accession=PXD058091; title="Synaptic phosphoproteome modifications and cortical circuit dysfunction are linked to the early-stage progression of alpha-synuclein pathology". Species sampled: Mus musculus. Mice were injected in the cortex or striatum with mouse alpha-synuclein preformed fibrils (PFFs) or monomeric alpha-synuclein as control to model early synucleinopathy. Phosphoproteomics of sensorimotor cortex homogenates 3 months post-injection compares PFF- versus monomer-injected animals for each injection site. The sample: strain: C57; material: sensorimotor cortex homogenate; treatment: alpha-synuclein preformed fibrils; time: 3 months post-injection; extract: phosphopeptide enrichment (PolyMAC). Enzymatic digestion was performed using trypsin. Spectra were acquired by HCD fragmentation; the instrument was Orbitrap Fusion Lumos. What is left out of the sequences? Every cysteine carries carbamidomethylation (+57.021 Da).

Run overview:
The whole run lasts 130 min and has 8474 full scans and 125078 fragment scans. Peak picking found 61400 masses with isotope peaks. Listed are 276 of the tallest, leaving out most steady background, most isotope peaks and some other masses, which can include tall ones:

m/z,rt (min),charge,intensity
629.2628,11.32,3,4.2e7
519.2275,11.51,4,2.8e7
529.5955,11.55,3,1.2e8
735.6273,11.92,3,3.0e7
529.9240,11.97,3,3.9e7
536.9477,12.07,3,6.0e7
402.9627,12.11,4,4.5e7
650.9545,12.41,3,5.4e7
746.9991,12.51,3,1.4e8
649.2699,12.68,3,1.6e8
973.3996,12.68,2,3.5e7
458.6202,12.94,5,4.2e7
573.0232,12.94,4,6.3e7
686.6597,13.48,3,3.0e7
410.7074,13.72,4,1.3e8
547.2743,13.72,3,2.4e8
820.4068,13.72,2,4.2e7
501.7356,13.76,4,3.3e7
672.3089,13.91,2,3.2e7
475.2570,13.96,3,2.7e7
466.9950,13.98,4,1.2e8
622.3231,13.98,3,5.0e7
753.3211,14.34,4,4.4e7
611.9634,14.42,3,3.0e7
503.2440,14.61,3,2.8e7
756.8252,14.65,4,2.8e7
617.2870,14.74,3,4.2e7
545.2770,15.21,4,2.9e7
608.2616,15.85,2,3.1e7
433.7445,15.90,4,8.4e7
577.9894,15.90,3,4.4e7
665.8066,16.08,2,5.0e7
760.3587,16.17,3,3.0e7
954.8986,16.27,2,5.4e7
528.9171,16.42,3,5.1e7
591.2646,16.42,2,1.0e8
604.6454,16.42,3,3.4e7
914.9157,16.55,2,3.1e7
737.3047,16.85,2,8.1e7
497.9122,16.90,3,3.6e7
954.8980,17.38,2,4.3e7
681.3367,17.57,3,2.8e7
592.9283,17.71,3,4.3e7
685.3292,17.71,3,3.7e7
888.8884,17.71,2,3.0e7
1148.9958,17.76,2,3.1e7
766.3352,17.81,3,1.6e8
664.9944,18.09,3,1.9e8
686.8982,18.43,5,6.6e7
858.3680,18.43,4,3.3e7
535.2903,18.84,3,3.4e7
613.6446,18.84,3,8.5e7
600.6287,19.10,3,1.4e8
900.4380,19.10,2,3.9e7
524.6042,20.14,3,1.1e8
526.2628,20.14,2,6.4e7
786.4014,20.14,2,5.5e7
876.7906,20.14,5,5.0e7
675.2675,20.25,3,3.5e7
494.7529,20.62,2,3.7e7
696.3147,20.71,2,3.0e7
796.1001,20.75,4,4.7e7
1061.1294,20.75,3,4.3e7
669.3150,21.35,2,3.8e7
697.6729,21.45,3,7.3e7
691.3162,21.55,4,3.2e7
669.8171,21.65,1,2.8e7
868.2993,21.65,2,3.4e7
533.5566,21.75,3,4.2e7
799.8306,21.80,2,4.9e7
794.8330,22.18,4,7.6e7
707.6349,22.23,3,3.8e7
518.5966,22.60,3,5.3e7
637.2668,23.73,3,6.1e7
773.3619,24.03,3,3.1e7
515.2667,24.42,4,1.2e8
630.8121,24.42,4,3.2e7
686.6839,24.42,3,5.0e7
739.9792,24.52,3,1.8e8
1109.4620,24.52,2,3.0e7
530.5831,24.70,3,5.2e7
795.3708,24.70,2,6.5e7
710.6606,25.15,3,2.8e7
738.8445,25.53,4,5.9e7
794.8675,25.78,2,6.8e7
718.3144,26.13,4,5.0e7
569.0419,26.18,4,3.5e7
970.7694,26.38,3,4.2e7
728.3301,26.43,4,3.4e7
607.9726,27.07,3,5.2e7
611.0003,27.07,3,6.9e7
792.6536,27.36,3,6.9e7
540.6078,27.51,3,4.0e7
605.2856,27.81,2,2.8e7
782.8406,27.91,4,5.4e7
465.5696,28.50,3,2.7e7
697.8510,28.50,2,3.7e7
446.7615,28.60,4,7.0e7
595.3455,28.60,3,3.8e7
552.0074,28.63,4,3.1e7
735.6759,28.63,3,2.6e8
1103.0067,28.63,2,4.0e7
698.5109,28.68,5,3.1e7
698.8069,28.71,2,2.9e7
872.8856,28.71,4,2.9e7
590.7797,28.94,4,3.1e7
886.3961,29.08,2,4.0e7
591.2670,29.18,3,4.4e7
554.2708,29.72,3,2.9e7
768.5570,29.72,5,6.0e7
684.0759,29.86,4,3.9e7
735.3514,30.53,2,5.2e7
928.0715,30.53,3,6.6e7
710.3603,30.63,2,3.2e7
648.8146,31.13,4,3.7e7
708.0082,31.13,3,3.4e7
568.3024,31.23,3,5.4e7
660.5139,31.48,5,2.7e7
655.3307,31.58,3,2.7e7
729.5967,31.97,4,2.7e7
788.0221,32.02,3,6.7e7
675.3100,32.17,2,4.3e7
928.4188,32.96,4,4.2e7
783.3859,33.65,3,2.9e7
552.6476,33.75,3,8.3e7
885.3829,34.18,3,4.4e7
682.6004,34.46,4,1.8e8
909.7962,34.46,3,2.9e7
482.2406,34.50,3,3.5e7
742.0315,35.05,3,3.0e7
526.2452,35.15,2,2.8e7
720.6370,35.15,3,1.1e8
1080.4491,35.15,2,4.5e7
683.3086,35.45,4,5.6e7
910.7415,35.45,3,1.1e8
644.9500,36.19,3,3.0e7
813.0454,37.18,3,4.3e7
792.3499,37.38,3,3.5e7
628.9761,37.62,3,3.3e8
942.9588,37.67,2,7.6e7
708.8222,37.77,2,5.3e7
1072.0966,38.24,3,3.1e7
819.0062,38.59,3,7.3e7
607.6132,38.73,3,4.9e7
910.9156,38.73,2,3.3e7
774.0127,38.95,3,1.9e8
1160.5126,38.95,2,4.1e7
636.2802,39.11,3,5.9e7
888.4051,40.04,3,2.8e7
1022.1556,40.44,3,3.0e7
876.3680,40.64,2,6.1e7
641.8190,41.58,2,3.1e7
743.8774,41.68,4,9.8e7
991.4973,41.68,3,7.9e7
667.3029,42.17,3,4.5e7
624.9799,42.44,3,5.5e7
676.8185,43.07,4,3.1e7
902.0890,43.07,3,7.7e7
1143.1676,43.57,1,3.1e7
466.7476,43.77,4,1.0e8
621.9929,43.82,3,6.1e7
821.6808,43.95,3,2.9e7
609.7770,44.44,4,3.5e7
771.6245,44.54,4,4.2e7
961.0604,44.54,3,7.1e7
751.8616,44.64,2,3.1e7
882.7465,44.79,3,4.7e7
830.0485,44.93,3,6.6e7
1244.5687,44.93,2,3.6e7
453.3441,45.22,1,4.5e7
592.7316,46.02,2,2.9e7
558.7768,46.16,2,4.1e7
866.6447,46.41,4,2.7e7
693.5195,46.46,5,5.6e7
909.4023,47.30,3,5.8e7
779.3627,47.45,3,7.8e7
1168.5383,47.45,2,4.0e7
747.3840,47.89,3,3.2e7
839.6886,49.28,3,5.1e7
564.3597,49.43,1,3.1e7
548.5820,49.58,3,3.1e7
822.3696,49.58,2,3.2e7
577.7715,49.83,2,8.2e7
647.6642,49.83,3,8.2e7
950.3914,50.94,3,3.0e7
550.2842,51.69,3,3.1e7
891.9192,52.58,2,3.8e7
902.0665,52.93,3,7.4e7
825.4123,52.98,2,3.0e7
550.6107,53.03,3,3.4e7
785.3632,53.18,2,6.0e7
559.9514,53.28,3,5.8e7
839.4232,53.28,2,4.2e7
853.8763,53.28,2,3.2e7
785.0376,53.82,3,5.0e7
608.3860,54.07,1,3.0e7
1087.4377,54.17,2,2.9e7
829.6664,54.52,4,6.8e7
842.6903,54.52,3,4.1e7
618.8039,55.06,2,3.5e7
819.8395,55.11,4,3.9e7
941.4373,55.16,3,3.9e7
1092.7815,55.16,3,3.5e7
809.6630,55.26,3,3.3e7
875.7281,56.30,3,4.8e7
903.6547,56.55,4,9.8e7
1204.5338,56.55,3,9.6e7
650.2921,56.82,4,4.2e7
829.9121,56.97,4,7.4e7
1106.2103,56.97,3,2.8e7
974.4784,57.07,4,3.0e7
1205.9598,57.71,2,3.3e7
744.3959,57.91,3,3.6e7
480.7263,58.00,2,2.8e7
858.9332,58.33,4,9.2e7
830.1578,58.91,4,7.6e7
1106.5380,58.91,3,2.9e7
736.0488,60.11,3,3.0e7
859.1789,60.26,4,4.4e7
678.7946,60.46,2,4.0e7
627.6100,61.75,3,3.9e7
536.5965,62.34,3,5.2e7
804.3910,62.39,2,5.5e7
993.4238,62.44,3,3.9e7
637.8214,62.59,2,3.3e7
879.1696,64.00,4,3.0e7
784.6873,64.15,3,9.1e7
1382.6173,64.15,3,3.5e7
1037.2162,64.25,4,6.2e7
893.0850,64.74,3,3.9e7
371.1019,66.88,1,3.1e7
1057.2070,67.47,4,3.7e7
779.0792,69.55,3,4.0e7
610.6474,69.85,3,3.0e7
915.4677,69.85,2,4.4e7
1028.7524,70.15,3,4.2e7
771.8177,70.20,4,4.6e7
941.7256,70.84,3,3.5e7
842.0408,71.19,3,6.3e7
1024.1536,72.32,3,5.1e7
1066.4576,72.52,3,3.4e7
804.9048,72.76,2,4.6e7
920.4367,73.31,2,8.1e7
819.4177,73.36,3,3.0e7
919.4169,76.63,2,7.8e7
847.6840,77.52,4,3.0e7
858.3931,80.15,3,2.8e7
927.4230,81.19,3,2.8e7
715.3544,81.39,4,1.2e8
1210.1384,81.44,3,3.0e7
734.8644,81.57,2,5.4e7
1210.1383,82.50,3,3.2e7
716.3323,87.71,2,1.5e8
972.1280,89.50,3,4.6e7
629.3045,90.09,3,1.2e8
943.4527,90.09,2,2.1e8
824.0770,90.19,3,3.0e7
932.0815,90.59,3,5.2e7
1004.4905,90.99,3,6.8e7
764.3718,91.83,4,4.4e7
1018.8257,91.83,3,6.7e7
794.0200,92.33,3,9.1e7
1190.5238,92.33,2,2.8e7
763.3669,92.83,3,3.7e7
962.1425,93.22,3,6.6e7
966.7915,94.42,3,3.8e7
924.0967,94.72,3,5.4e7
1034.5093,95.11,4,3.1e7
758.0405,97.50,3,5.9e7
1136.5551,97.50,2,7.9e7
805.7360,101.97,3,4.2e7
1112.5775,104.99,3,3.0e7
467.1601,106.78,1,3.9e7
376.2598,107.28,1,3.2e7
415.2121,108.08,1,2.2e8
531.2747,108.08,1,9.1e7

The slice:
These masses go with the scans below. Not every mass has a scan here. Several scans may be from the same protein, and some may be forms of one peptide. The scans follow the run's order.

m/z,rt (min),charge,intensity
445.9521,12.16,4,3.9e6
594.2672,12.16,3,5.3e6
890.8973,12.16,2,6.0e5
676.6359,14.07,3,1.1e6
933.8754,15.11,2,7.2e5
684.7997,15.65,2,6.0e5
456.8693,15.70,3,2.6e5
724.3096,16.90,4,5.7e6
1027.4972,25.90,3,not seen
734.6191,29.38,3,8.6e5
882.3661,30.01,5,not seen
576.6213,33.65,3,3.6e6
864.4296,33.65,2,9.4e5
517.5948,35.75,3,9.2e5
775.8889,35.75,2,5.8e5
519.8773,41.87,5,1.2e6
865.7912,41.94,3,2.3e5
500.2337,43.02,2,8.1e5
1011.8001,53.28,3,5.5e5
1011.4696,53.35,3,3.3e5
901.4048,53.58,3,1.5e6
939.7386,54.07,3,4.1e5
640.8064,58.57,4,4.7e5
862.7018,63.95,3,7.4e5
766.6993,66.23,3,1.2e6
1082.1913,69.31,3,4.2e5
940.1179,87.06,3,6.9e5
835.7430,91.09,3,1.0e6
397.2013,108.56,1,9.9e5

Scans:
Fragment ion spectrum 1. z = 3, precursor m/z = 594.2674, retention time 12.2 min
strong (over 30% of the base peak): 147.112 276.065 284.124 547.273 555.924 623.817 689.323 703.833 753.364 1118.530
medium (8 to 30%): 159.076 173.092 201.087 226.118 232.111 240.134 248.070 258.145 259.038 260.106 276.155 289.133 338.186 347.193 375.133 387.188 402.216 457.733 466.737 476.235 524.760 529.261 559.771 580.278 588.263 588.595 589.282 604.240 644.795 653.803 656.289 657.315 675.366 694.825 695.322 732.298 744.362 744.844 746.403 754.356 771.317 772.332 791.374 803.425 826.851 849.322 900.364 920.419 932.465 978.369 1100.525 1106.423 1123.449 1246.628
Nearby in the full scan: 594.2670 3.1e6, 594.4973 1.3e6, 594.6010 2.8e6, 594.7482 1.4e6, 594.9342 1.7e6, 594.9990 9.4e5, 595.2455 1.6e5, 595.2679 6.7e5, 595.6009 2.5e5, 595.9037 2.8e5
Call: DCVCKGEEGAKAEAEK [0.99]
Matched peaks: 147.11 -> y1+, 173.09 -> int AE-CO, 201.09 -> int AE, 232.11 -> int CV-CO, 248.07 -> a2+, 258.15 -> y2-H2O+, 260.11 -> int CV, 276.07 -> b2+, 276.16 -> y2+, 289.13 -> int CK, 338.19 -> y6++, 347.19 -> y3+, 375.13 -> b3+, 402.22 -> y8++, 457.73 -> y9-H2O++, 466.74 -> y9++, 476.24 -> y4+, 529.26 -> y5-H2O+, 547.27 -> y5+, 555.92 -> y15+++, 559.77 -> y11++, 588.26 -> p-H2O+++, 588.60 -> p-NH3+++, 623.82 -> y12++, 675.37 -> y6+, 694.83 -> y13-H2O++, 695.32 -> y13-NH3++, 703.83 -> y13++, 744.36 -> y14-H2O++, 746.40 -> y7+, 753.36 -> y14++, 803.43 -> y8+, 849.32 -> b7+, 932.47 -> y9+, 978.37 -> b8+, 1100.53 -> y11-H2O+, 1106.42 -> b10+, 1118.53 -> y11+, 1246.63 -> y12+

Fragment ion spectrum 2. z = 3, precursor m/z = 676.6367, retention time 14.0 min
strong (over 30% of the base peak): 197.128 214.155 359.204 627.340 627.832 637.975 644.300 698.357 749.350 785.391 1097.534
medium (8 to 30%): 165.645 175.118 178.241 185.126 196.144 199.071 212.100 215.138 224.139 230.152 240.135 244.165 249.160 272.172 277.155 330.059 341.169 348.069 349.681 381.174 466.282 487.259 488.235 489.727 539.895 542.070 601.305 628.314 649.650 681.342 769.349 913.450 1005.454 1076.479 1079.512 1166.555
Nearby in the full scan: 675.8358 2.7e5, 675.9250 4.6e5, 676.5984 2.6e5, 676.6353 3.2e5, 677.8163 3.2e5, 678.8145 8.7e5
Call: QLSSPNHS[Phospho]PSQSPNQSPR [0.70]; QLSS[Phospho]PNHSPSQSPNQSPR [0.20]
The fragments leave the site open.
Matched peaks for the first candidate: 175.12 -> y1+, 214.16 -> a2+, 224.14 -> b2-H2O+, 272.17 -> y2+, 341.17 -> y6-NH3++, 349.68 -> y6++, 359.20 -> y3+, 487.26 -> y4+, 601.31 -> y5+, 698.36 -> y6+, 785.39 -> y7+, 913.45 -> y8+, 1097.53 -> y10+, 1166.56 -> y11-H3PO4+

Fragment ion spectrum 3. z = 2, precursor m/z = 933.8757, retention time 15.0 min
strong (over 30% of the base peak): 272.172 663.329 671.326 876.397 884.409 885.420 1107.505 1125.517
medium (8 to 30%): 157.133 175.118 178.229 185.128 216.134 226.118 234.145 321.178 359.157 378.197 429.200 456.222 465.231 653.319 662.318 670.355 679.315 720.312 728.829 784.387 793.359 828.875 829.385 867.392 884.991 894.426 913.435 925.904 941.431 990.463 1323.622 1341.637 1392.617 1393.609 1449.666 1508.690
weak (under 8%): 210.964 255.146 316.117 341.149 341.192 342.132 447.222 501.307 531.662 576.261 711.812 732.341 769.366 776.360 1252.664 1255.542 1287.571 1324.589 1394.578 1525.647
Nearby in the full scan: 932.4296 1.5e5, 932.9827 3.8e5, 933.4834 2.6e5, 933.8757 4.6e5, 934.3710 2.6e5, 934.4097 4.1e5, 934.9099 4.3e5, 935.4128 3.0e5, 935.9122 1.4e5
Call: DKDSS[Phospho]EPDENPATEPR [0.65]; DKDS[Phospho]SEPDENPATEPR [0.30]
The fragments leave the site open.
Matched peaks for the first candidate: 175.12 -> y1+, 216.13 -> a2+, 226.12 -> b2-H2O+, 255.15 -> y2-NH3+, 272.17 -> y2+, 341.15 -> b3-H2O+, 342.13 -> b3-NH3+, 359.16 -> b3+, 653.32 -> y6-NH3+, 670.36 -> y6+, 784.39 -> y7+, 913.44 -> y8+, 1107.51 -> y10-H2O+, 1125.52 -> y10+, 1525.65 -> y14-H3PO4+

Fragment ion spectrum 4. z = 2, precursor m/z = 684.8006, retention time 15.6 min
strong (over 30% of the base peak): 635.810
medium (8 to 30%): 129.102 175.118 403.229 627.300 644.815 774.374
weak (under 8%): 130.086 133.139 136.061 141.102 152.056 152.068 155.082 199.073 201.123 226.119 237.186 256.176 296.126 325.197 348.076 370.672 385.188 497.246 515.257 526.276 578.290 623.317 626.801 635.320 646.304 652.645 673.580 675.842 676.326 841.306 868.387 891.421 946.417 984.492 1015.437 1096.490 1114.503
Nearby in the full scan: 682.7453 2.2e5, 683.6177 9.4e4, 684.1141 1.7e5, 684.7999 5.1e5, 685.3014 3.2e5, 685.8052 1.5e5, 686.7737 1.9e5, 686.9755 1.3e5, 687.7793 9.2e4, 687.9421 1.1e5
Call: RVS[Phospho]GDGAQDLDR [0.99]
Matched peaks: 175.12 -> y1+, 256.18 -> b2+, 325.20 -> b3-H3PO4+, 403.23 -> y3+, 497.25 -> b5-H3PO4+, 635.81 -> p-H3PO4++, 774.37 -> y7+, 868.39 -> b9-H3PO4+, 946.42 -> y9+, 1015.44 -> y10-H3PO4+, 1096.49 -> b11-H3PO4+, 1114.50 -> y11-H3PO4+

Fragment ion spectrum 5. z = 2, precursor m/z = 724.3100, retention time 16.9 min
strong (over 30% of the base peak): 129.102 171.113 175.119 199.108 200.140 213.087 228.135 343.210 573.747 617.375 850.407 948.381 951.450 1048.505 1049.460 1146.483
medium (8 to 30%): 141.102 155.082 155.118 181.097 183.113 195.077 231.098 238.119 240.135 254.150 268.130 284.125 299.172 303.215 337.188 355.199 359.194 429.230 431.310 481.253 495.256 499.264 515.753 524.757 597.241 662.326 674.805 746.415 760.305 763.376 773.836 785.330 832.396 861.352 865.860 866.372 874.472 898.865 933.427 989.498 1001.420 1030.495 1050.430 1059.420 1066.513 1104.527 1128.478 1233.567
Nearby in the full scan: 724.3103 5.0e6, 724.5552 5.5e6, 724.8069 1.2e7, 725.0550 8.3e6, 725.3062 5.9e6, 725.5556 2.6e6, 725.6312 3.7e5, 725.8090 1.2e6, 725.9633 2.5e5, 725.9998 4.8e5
Call: ETAPTSTYSS[Phospho]PAR [0.80]; ETAPTSTYS[Phospho]SPAR [0.15]
The fragments leave the site open.
Matched peaks for the first candidate: 175.12 -> y1+, 213.09 -> b2-H2O+, 231.10 -> b2+, 284.13 -> b3-H2O+, 343.21 -> y3+, 499.26 -> y5-H3PO4+, 524.76 -> y10-H3PO4++, 573.75 -> y10++, 597.24 -> y5+, 662.33 -> y6-H3PO4+, 760.31 -> y6+, 763.38 -> y7-H3PO4+, 850.41 -> y8-H3PO4+, 861.35 -> y7+, 948.38 -> y8+, 951.45 -> y9-H3PO4+, 1048.51 -> y10-H3PO4+, 1128.48 -> y10-H2O+, 1146.48 -> y10+

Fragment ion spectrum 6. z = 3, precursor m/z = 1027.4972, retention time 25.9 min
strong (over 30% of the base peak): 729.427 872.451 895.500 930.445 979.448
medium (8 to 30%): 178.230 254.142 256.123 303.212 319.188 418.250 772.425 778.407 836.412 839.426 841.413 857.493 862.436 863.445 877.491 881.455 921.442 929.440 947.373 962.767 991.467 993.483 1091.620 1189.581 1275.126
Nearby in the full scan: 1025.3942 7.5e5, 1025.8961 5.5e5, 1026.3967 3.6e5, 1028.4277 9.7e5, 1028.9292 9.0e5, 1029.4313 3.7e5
Call: not identified

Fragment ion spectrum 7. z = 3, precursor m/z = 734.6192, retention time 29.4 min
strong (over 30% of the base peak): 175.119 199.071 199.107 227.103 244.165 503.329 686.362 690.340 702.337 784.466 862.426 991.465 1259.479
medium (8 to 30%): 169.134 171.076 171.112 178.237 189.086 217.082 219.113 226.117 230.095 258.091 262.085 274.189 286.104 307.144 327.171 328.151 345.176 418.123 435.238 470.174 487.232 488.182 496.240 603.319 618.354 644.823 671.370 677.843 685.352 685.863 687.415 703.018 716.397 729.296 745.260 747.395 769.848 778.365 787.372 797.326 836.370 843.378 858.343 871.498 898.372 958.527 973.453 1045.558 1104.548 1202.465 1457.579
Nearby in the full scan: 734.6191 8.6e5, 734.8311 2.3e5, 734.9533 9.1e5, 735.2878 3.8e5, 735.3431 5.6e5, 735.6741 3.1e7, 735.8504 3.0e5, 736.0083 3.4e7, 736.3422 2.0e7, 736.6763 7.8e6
Call: PETCPCPTGGSCTCSDKCK [0.99]
Matched peaks: 199.11 -> a2+, 227.10 -> b2+, 307.14 -> y2+, 328.15 -> b3+, 418.12 -> int CPC, 435.24 -> y3+, 470.17 -> b4-H2O+, 488.18 -> b4+, 729.30 -> y13++, 745.26 -> b6+, 797.33 -> y6+, 898.37 -> y7+, 1202.47 -> y10+, 1259.48 -> y11+, 1457.58 -> y13+

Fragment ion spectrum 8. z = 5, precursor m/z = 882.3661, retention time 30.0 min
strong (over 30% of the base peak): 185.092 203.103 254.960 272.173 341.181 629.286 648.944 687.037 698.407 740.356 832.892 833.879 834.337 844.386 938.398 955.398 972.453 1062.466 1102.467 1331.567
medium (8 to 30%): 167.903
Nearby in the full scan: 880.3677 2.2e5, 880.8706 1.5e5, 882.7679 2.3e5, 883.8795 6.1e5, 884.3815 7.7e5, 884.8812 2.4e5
Call: QSGLYDGQTHQTVTNCAQDRES[Phospho]PDGSYTEEQSQESEHK as its M+1 isotope [0.30]; QS[Phospho]GLYDGQTHQTVTNCAQDRESPDGSYTEEQSQESEHK as its M+1 isotope [0.05]; other [0.65]
The fragments leave the site open.
Matched peaks for the first candidate: 629.29 -> y5+, 844.39 -> y7+, 955.40 -> y8-NH3+, 972.45 -> y8+, 1331.57 -> y11+

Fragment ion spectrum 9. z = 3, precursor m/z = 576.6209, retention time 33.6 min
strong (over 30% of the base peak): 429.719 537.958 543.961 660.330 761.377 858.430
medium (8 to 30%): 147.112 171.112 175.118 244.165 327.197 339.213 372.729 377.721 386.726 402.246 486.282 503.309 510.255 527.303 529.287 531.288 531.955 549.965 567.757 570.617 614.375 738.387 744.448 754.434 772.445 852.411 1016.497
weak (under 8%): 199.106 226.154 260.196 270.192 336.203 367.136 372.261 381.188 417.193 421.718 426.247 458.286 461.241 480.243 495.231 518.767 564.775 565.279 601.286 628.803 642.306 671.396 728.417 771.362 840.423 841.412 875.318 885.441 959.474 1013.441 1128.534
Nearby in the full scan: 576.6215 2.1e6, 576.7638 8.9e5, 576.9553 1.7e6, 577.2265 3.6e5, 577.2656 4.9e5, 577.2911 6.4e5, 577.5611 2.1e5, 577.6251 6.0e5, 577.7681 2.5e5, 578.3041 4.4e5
Call: RIS[Phospho]FKGTPTEEQVR [0.99]
Matched peaks: 171.11 -> int TP-CO, 175.12 -> y1+, 199.11 -> int TP, 270.19 -> b2+, 336.20 -> b6-H3PO4++, 339.21 -> b3-H3PO4+, 381.19 -> y6++, 386.73 -> b7-H3PO4++, 402.25 -> y3+, 429.72 -> y7++, 480.24 -> y8++, 486.28 -> b4-H3PO4+, 531.29 -> y4+, 543.96 -> p-H3PO4+++, 570.62 -> p-H2O+++, 614.38 -> b5-H3PO4+, 660.33 -> y5+, 671.40 -> b6-H3PO4+, 761.38 -> y6+, 772.45 -> b7-H3PO4+, 840.42 -> y7-H2O+, 852.41 -> b7-H2O+, 858.43 -> y7+, 959.47 -> y8+, 1016.50 -> y9+

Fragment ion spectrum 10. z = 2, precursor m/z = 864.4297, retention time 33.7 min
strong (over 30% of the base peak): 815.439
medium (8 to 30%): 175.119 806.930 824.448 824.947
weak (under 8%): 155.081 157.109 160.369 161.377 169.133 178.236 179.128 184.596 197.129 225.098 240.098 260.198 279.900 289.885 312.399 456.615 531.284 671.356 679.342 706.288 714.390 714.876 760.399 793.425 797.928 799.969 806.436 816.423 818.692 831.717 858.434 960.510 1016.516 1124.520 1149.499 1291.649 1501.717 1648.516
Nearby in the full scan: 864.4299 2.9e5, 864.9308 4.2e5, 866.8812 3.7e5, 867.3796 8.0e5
The same neutral mass as scan 9, at another charge and at about the same time. Shared peaks include that scan's y1+, y4+, y7+ and y9+.
Call: RIS[Phospho]FKGTPTEEQVR [0.75]; RISFKGT[Phospho]PTEEQVR [0.10]
The fragments leave the site open.
Matched peaks for the first candidate: 157.11 -> y1-H2O+, 175.12 -> y1+, 531.28 -> y4+, 815.44 -> p-H3PO4++, 858.43 -> y7+, 1016.52 -> y9+, 1291.65 -> y11+

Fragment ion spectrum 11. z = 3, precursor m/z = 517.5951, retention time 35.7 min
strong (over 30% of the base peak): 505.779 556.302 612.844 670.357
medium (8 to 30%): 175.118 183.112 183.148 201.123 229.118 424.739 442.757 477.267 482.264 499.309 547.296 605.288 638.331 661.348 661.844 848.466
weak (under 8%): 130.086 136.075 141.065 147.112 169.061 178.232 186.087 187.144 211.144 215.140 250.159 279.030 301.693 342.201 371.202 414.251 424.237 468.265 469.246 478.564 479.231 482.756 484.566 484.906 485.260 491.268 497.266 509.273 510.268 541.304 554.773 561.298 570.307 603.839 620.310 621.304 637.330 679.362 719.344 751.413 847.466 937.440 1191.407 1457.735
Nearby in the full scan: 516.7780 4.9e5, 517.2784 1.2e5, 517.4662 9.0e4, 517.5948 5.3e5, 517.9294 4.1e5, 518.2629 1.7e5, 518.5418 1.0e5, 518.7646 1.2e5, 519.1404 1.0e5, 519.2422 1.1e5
Call: LDLTGS[Phospho]GGTAVPARR [0.99]
Matched peaks: 175.12 -> y1+, 187.14 -> int LT-CO, 201.12 -> a2+, 215.14 -> int LT, 229.12 -> b2+, 250.16 -> y4++, 342.20 -> b3+, 414.25 -> y8++, 442.76 -> y9++, 477.27 -> y10-H3PO4++, 482.26 -> b5-H2O+, 499.31 -> y4+, 505.78 -> y11-H3PO4++, 554.77 -> y11++, 556.30 -> y12-H3PO4++, 605.29 -> y12++, 612.84 -> y13-H3PO4++, 661.84 -> y13++, 670.36 -> y14-H3PO4++, 719.34 -> y14++

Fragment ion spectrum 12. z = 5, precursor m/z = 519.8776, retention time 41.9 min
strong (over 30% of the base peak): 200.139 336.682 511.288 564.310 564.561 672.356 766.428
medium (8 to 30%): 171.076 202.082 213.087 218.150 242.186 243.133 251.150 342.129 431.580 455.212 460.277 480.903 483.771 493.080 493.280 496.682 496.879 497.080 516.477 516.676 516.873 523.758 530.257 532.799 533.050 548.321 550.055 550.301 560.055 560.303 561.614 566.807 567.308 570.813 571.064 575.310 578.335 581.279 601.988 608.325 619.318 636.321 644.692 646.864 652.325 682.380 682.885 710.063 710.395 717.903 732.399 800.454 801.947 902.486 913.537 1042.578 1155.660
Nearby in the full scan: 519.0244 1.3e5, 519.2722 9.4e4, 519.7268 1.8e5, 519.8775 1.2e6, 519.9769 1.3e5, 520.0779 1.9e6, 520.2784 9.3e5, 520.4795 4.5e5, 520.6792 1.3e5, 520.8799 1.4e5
Call: AKTS[Phospho]PVKSNAPAAHLEIKPDELAK [0.80]; AKT[Phospho]SPVKSNAPAAHLEIKPDELAK [0.15]
The fragments leave the site open.
Matched peaks for the first candidate: 200.14 -> b2+, 202.08 -> int SN, 213.09 -> int PD, 218.15 -> y2+, 242.19 -> int IK, 243.13 -> int LE, 251.15 -> int HL, 336.68 -> y6++, 342.13 -> int PDE, 431.58 -> y11+++, 455.21 -> int PDEL, 460.28 -> y4+, 480.90 -> b14+++, 483.77 -> b10-H3PO4++, 493.28 -> int HLEI, 511.29 -> y14+++, 516.48 -> p-NH3^5, 516.68 -> p-NH3^5 M+1, 516.87 -> p-NH3^5 M+2, 523.76 -> b10-H2O++, 561.61 -> b16+++, 575.31 -> y5+, 578.34 -> y10++, 601.99 -> y17+++, 619.32 -> int PAAHLE, 644.69 -> y18+++, 646.86 -> y11++, 652.33 -> b13++, 672.36 -> y6+, 682.38 -> y12++, 682.89 -> y12++ M+1, 710.06 -> y20+++, 710.40 -> y20+++ M+1, 717.90 -> y13++, 766.43 -> y14++, 800.45 -> y7+, 801.95 -> y15++, 902.49 -> y17++, 913.54 -> y8+, 1042.58 -> y9+, 1155.66 -> y10+

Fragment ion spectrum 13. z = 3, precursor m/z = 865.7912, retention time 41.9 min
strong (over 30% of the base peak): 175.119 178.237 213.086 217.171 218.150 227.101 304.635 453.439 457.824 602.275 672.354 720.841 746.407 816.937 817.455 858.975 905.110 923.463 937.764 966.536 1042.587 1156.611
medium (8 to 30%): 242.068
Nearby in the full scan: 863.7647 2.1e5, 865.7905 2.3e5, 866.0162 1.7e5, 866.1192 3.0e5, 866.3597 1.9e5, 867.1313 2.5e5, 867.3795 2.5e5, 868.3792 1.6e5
Call: AKTS[Phospho]PVKSNAPAAHLEIKPDELAK [0.70]; AKTSPVKS[Phospho]NAPAAHLEIKPDELAK [0.10]; AKT[Phospho]SPVKSNAPAAHLEIKPDELAK [0.05]
The fragments leave the site open.
Matched peaks for the first candidate: 218.15 -> y2+, 672.35 -> y6+, 720.84 -> b14++, 858.98 -> y16++, 966.54 -> y18++, 1042.59 -> y9+

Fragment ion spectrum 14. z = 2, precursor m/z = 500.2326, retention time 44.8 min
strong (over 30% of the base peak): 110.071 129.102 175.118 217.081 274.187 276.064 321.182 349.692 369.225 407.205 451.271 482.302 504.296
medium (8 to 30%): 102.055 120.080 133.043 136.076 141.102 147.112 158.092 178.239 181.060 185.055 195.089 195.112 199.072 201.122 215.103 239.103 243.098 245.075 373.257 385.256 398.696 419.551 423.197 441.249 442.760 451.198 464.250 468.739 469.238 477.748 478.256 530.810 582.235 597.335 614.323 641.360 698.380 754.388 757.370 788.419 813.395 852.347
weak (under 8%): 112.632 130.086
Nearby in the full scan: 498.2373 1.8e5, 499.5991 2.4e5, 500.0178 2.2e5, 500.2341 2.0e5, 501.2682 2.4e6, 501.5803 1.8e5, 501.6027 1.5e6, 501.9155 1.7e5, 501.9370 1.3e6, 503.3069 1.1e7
Call: unknown

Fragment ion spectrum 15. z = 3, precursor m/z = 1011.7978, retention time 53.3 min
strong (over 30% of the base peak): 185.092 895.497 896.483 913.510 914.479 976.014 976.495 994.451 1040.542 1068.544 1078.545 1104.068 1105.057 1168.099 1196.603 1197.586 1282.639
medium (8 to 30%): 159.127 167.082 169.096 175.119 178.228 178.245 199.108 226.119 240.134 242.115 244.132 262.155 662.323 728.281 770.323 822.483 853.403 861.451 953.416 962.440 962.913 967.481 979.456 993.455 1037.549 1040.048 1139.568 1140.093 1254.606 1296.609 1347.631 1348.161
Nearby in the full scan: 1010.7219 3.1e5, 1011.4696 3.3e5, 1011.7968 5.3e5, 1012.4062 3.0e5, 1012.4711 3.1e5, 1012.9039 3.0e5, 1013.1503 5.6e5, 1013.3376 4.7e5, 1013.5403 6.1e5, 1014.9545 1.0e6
Call: TAS[Phospho]EGDGGAAGGAGTAGGRPMSVAGSPLSPGPVR as its M+1 isotope [0.55]; T[Phospho]ASEGDGGAAGGAGTAGGRPMSVAGSPLSPGPVR as its M+1 isotope [0.35]
The fragments leave the site open.
Matched peaks for the first candidate: 175.12 -> y1+, 242.12 -> b3-H3PO4+, 728.28 -> b9-H3PO4+, 822.48 -> y8+, 861.45 -> y18++, 967.48 -> y21-NH3++, 976.01 -> y21++, 1040.05 -> y23++, 1040.54 -> y23++ M+1, 1068.54 -> y24++, 1104.07 -> y25++, 1139.57 -> y26++, 1168.10 -> y27++, 1196.60 -> y28++, 1282.64 -> y30++

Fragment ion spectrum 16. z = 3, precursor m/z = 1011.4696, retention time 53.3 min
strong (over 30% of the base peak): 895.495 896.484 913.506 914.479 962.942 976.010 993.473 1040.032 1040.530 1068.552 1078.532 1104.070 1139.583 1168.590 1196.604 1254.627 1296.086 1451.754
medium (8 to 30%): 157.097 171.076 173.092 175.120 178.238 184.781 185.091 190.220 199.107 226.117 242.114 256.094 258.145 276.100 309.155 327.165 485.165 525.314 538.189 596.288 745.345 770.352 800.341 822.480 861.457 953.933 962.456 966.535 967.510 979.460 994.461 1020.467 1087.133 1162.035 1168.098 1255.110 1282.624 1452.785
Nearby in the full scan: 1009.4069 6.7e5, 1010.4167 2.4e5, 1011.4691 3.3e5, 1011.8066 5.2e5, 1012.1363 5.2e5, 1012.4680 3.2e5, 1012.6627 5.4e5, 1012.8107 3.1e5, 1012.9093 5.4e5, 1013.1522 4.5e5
Call: TAS[Phospho]EGDGGAAGGAGTAGGRPMSVAGSPLSPGPVR [0.95]
Matched peaks: 173.09 -> b2+, 175.12 -> y1+, 242.11 -> b3-H3PO4+, 258.15 -> int SVA, 525.31 -> y5+, 822.48 -> y8+, 861.46 -> y18++, 966.54 -> y10+, 976.01 -> y21++, 1040.03 -> y23++, 1040.53 -> y23++ M+1, 1068.55 -> y24++, 1104.07 -> y25++, 1139.58 -> y26++, 1162.04 -> b28-H3PO4++, 1168.10 -> y27++, 1168.59 -> y27++ M+1, 1196.60 -> y28++, 1282.62 -> y30++, 1451.75 -> y15+

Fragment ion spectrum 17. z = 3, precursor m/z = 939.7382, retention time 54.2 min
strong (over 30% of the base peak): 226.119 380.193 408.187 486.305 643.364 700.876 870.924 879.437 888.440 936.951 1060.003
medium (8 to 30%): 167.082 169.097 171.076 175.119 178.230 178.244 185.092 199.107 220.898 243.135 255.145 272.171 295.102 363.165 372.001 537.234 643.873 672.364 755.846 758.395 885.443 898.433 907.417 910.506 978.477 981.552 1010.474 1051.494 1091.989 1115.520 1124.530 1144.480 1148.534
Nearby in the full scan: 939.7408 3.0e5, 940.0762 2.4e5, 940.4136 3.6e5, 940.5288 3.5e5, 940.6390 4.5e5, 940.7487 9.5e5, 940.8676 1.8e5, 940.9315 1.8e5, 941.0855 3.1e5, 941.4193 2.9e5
Call: [Gln->pyro-Glu]-QNS[Phospho]LEYM[Oxidation]DQNDDRLKSEADTLPR [0.98]
Matched peaks: 175.12 -> y1+, 243.14 -> int LE, 255.15 -> y2-NH3+, 272.17 -> y2+, 295.10 -> b3-H3PO4+, 408.19 -> b4-H3PO4+, 486.31 -> y4+, 537.23 -> b5-H3PO4+, 643.36 -> y11++, 672.36 -> y6+, 700.88 -> y12++, 758.40 -> y13++, 870.92 -> y15-NH3++, 879.44 -> y15++, 888.44 -> y8+, 936.95 -> y16++, 978.48 -> y17-CH4SO++, 1010.47 -> y17++, 1060.00 -> y18-CH4SO++, 1091.99 -> y18++

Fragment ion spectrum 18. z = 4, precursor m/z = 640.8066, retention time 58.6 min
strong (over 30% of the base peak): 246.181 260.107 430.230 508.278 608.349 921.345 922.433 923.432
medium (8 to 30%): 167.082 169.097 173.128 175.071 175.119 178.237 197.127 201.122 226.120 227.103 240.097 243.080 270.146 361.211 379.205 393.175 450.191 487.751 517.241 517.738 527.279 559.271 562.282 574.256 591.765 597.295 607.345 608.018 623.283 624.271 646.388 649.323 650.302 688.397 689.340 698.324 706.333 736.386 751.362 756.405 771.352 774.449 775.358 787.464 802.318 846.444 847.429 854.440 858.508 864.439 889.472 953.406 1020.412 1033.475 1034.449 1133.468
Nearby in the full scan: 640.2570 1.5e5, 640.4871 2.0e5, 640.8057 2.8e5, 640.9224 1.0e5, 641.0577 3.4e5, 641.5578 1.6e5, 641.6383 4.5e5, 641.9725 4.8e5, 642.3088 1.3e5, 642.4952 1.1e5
Call: SSILES[Phospho]PKKCSN[Deamidated]GVQQEVFDVK [0.80]; other [0.20]
Matched peaks: 175.07 -> b2+, 246.18 -> y2+, 270.15 -> b3-H2O+, 361.21 -> y3+, 487.75 -> y8-H2O++, 508.28 -> y4+, 607.35 -> y5+, 736.39 -> y6+, 846.44 -> y7-H2O+, 847.43 -> y7-NH3+, 864.44 -> y7+, 922.43 -> b8+

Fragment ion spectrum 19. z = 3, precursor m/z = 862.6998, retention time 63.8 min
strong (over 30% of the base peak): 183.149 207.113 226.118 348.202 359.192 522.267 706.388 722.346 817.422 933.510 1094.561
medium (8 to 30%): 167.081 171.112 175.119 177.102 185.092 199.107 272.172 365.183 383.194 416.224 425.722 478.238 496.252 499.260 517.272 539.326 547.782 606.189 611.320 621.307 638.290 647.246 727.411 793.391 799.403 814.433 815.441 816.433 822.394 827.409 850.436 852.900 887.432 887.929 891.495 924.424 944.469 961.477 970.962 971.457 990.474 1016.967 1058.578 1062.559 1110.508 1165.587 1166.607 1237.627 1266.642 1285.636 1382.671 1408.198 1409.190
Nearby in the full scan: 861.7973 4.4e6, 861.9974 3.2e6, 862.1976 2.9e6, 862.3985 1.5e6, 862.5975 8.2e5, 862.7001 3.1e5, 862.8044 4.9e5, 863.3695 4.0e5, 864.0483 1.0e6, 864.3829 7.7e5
Call: YAPTTT[Phospho]PS[Phospho]PEDGFEVQPLHPDK [0.55]; YAPT[Phospho]TTPS[Phospho]PEDGFEVQPLHPDK [0.15]; YAPTT[Phospho]TPS[Phospho]PEDGFEVQPLHPDK [0.15]; other [0.15]
The fragments leave the site open.
Matched peaks for the first candidate: 207.11 -> a2+, 348.20 -> int PLH, 359.19 -> y3+, 478.24 -> y4-H2O+, 496.25 -> y4+, 706.39 -> y6+, 816.43 -> y7-H2O+, 817.42 -> y7-NH3+, 887.43 -> y16-H3PO4++, 887.93 -> y16-H3PO4++ M+1, 933.51 -> y8+, 1062.56 -> y9+, 1266.64 -> y11+

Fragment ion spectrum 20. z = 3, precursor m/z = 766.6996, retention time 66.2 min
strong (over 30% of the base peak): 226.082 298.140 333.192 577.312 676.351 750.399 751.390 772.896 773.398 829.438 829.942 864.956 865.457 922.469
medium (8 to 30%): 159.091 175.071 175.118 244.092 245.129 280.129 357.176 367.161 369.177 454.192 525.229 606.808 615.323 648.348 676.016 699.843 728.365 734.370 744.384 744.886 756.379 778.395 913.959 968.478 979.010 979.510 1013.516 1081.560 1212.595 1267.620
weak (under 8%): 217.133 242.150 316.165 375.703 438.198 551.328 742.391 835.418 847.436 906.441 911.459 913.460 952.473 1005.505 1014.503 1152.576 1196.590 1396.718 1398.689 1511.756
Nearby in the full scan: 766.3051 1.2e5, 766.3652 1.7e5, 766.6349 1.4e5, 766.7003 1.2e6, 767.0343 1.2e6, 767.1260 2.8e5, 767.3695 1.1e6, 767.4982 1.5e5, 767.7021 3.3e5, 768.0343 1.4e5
Call: SSS[Phospho]LDALGPARKEEEAPFWK [0.95]
Matched peaks: 159.09 -> imm(W), 175.07 -> b2+, 242.15 -> int ALG, 244.09 -> b3-H3PO4+, 280.13 -> int EAP-H2O, 298.14 -> int EAP, 316.17 -> y2-NH3+, 333.19 -> y2+, 357.18 -> b4-H3PO4+, 577.31 -> y4+, 648.35 -> y5+, 744.38 -> y12++, 744.89 -> y12++ M+1, 772.90 -> y13++, 773.40 -> y13++ M+1, 829.44 -> y14++, 829.94 -> y14++ M+1, 864.96 -> y15++, 865.46 -> y15++ M+1, 906.44 -> y7+, 913.46 -> y16-H2O++, 913.96 -> y16-NH3++, 922.47 -> y16++, 979.01 -> y17++, 979.51 -> y17++ M+1, 1013.52 -> y18-H3PO4++

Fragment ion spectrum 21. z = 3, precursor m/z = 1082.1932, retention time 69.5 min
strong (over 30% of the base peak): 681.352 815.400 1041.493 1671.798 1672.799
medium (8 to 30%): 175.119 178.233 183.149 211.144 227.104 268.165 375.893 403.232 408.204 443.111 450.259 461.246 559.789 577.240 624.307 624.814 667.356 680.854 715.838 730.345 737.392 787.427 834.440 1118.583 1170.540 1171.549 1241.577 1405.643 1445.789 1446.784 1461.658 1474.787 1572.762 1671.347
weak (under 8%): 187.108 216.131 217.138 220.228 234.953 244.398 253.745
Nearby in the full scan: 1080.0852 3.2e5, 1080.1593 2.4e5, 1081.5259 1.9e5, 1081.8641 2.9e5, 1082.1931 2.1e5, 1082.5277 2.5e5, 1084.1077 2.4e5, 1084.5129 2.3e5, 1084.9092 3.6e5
Call: VSSTHY[Phospho]YLLPERPPYLERY[Phospho]QRFLR as its M+1 isotope [0.15]; VSSTHYY[Phospho]LLPERPPYLERY[Phospho]QRFLR as its M+1 isotope [0.15]; VSS[Phospho]THYYLLPERPPYLERY[Phospho]QRFLR as its M+1 isotope [0.15]; VSST[Phospho]HYYLLPERPPYLERY[Phospho]QRFLR as its M+1 isotope [0.10]; other [0.45]
The fragments leave the site open.
Matched peaks for the first candidate: 175.12 -> y1+, 187.11 -> b2+, 559.79 -> y7++, 624.31 -> y8++, 624.81 -> y8++ M+1, 680.85 -> y9++, 681.35 -> y9++ M+1, 1118.58 -> y7+, 1241.58 -> b10+, 1572.76 -> y23++

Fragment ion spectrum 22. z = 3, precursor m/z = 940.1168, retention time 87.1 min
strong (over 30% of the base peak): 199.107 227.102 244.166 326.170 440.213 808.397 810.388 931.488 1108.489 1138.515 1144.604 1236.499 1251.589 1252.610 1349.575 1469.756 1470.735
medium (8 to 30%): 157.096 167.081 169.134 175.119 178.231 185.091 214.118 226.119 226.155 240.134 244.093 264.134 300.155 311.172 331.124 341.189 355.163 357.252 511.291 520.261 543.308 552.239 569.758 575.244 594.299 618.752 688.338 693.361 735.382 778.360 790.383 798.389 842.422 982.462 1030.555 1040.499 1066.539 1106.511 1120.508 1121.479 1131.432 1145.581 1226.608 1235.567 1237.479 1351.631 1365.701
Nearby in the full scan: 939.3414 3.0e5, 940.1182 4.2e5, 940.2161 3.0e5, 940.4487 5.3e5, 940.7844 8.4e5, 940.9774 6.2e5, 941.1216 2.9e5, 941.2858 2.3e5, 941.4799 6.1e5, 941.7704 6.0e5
Call: S[Phospho]PRPSSVDSQDLPEVNVGDTVAMLPK [0.40]; SPRPS[Phospho]SVDSQDLPEVNVGDTVAMLPK [0.25]; SPRPSS[Phospho]VDSQDLPEVNVGDTVAMLPK [0.25]
The fragments leave the site open.
Matched peaks for the first candidate: 157.10 -> int VG, 167.08 -> b2-H3PO4+, 185.09 -> int PS, 199.11 -> int PE-CO, 214.12 -> int VN, 226.16 -> y2-H2O+, 227.10 -> int PE, 244.09 -> int QD, 244.17 -> y2+, 326.17 -> int DLP, 331.12 -> int DSQ, 357.25 -> y3+, 440.21 -> int PEVN, 552.24 -> b10-H2O++, 569.76 -> b11-H3PO4++, 594.30 -> b6-H3PO4+, 618.75 -> b11++, 693.36 -> b7-H3PO4+, 735.38 -> y14++, 808.40 -> b8-H3PO4+, 931.49 -> y9+, 1030.56 -> y10+, 1121.48 -> b10+, 1138.52 -> b11-H3PO4+, 1144.60 -> y11+, 1236.50 -> b11+, 1251.59 -> b12-H3PO4+, 1349.58 -> b12+, 1469.76 -> y14+

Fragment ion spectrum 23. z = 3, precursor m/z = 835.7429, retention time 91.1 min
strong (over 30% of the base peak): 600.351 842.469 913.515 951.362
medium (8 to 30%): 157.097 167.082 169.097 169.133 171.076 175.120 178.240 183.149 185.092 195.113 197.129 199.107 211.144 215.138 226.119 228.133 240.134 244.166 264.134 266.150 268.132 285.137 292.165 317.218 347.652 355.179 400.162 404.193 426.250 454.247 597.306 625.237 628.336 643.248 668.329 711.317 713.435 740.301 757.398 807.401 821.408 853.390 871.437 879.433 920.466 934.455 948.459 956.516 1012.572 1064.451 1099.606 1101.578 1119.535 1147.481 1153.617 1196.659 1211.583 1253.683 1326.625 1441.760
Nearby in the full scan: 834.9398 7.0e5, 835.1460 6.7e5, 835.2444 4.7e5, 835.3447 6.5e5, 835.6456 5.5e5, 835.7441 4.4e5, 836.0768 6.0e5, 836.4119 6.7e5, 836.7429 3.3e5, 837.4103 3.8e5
Call: FHDSSS[Phospho]PLLTSGPSVAELPWAVK [0.65]; FHDSS[Phospho]SPLLTSGPSVAELPWAVK [0.15]; FHDS[Phospho]SSPLLTSGPSVAELPWAVK [0.15]
The fragments leave the site open.
Matched peaks for the first candidate: 157.10 -> int PS-CO, 167.08 -> int PS-H2O, 183.15 -> int PL-CO, 185.09 -> int PS, 197.13 -> int LT-H2O, 211.14 -> int PL, 215.14 -> int LT, 285.14 -> b2+, 292.17 -> y5-NH3++, 317.22 -> y3+, 355.18 -> int PWA, 400.16 -> b3+, 454.25 -> int PWAV, 600.35 -> y5+, 643.25 -> b6-H3PO4+, 713.44 -> y6+, 740.30 -> b7-H3PO4+, 842.47 -> y7+, 853.39 -> b8-H3PO4+, 913.52 -> y8+, 951.36 -> b8+, 1012.57 -> y9+, 1064.45 -> b9+, 1099.61 -> y10+, 1147.48 -> b10-H2O+, 1196.66 -> y11+, 1211.58 -> b12-H3PO4+, 1253.68 -> y12+, 1441.76 -> y14+

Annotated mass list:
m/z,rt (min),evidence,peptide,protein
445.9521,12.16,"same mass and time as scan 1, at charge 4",DCVCKGEEGAKAEAEK,Mt3
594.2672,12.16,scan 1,DCVCKGEEGAKAEAEK,Mt3
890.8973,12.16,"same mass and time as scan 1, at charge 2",DCVCKGEEGAKAEAEK,Mt3
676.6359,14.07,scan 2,QLSSPNHS[Phospho]PSQSPNQSPR (site uncertain),Fmn2
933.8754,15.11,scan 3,DKDSS[Phospho]EPDENPATEPR (site uncertain),Hepacam
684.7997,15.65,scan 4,RVS[Phospho]GDGAQDLDR,Irs2
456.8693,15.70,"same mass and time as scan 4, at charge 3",RVS[Phospho]GDGAQDLDR,Irs2
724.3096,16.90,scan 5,ETAPTSTYSS[Phospho]PAR (site uncertain),Hspa12a
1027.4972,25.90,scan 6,unlabelled,-
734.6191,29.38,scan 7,PETCPCPTGGSCTCSDKCK,Mt3
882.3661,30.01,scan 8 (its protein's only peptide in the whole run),QSGLYDGQTHQTVTNCAQDRES[Phospho]PDGSYTEEQSQESEHK as its M+1 isotope (only a guess),"Fnbp1, if the peptide is right (rests on one peptide)"
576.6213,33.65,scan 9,RIS[Phospho]FKGTPTEEQVR,Rasal1
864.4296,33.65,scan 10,RIS[Phospho]FKGTPTEEQVR (site uncertain),Rasal1
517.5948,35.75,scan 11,LDLTGS[Phospho]GGTAVPARR,Hspa12a
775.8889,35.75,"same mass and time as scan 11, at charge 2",LDLTGS[Phospho]GGTAVPARR,Hspa12a
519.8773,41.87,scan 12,AKTS[Phospho]PVKSNAPAAHLEIKPDELAK (site uncertain),Spats2l
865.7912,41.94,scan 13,AKTS[Phospho]PVKSNAPAAHLEIKPDELAK (site uncertain),Spats2l
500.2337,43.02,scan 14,unlabelled,-
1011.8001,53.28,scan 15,TAS[Phospho]EGDGGAAGGAGTAGGRPMSVAGSPLSPGPVR as its M+1 isotope (site uncertain),Irs2
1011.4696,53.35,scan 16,TAS[Phospho]EGDGGAAGGAGTAGGRPMSVAGSPLSPGPVR,Irs2
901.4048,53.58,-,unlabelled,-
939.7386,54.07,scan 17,[Gln->pyro-Glu]-QNS[Phospho]LEYM[Oxidation]DQNDDRLKSEADTLPR,Hepacam
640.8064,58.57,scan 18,SSILES[Phospho]PKKCSN[Deamidated]GVQQEVFDVK (uncertain),"Fmn2, if the peptide is right"
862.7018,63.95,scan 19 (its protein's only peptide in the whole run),YAPTTT[Phospho]PS[Phospho]PEDGFEVQPLHPDK (site uncertain),Slc6a9 (rests on one peptide)
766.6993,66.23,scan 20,SSS[Phospho]LDALGPARKEEEAPFWK,Uncharacterized protein C1orf198 homolog (Q8C3W1)
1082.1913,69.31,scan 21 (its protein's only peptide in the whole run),VSSTHY[Phospho]YLLPERPPYLERY[Phospho]QRFLR as its M+1 isotope (only a guess),"Tnk2, if the peptide is right (rests on one peptide)"
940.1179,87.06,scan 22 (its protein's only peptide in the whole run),S[Phospho]PRPSSVDSQDLPEVNVGDTVAMLPK (site uncertain),Fam131a (rests on one peptide)
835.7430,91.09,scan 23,FHDSSS[Phospho]PLLTSGPSVAELPWAVK (site uncertain),Eps15
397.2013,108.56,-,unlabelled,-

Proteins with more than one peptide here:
- Scans 1 and 7: 2 peptides of Metallothionein-3 (Mt3, P28184). These scans cover residues 3-21 and 48-63 of its 68 residues.
- Scans 3 and 17: 2 peptides of Hepatic and glial cell adhesion molecule (Hepacam, Q640R3). These scans cover residues 278-300 and 317-332 of its 418 residues.
- Scans 4, 15 and 16: 2 peptides of Insulin receptor substrate 2 (Irs2, P81122). These scans cover residues 360-393 and 554-565 of its 1321 residues.
- Scans 5 and 11: 2 peptides of Heat shock 70 kDa protein 12A (Hspa12a, Q8K0U4). These scans cover residues 15-27 and 626-640 of its 675 residues.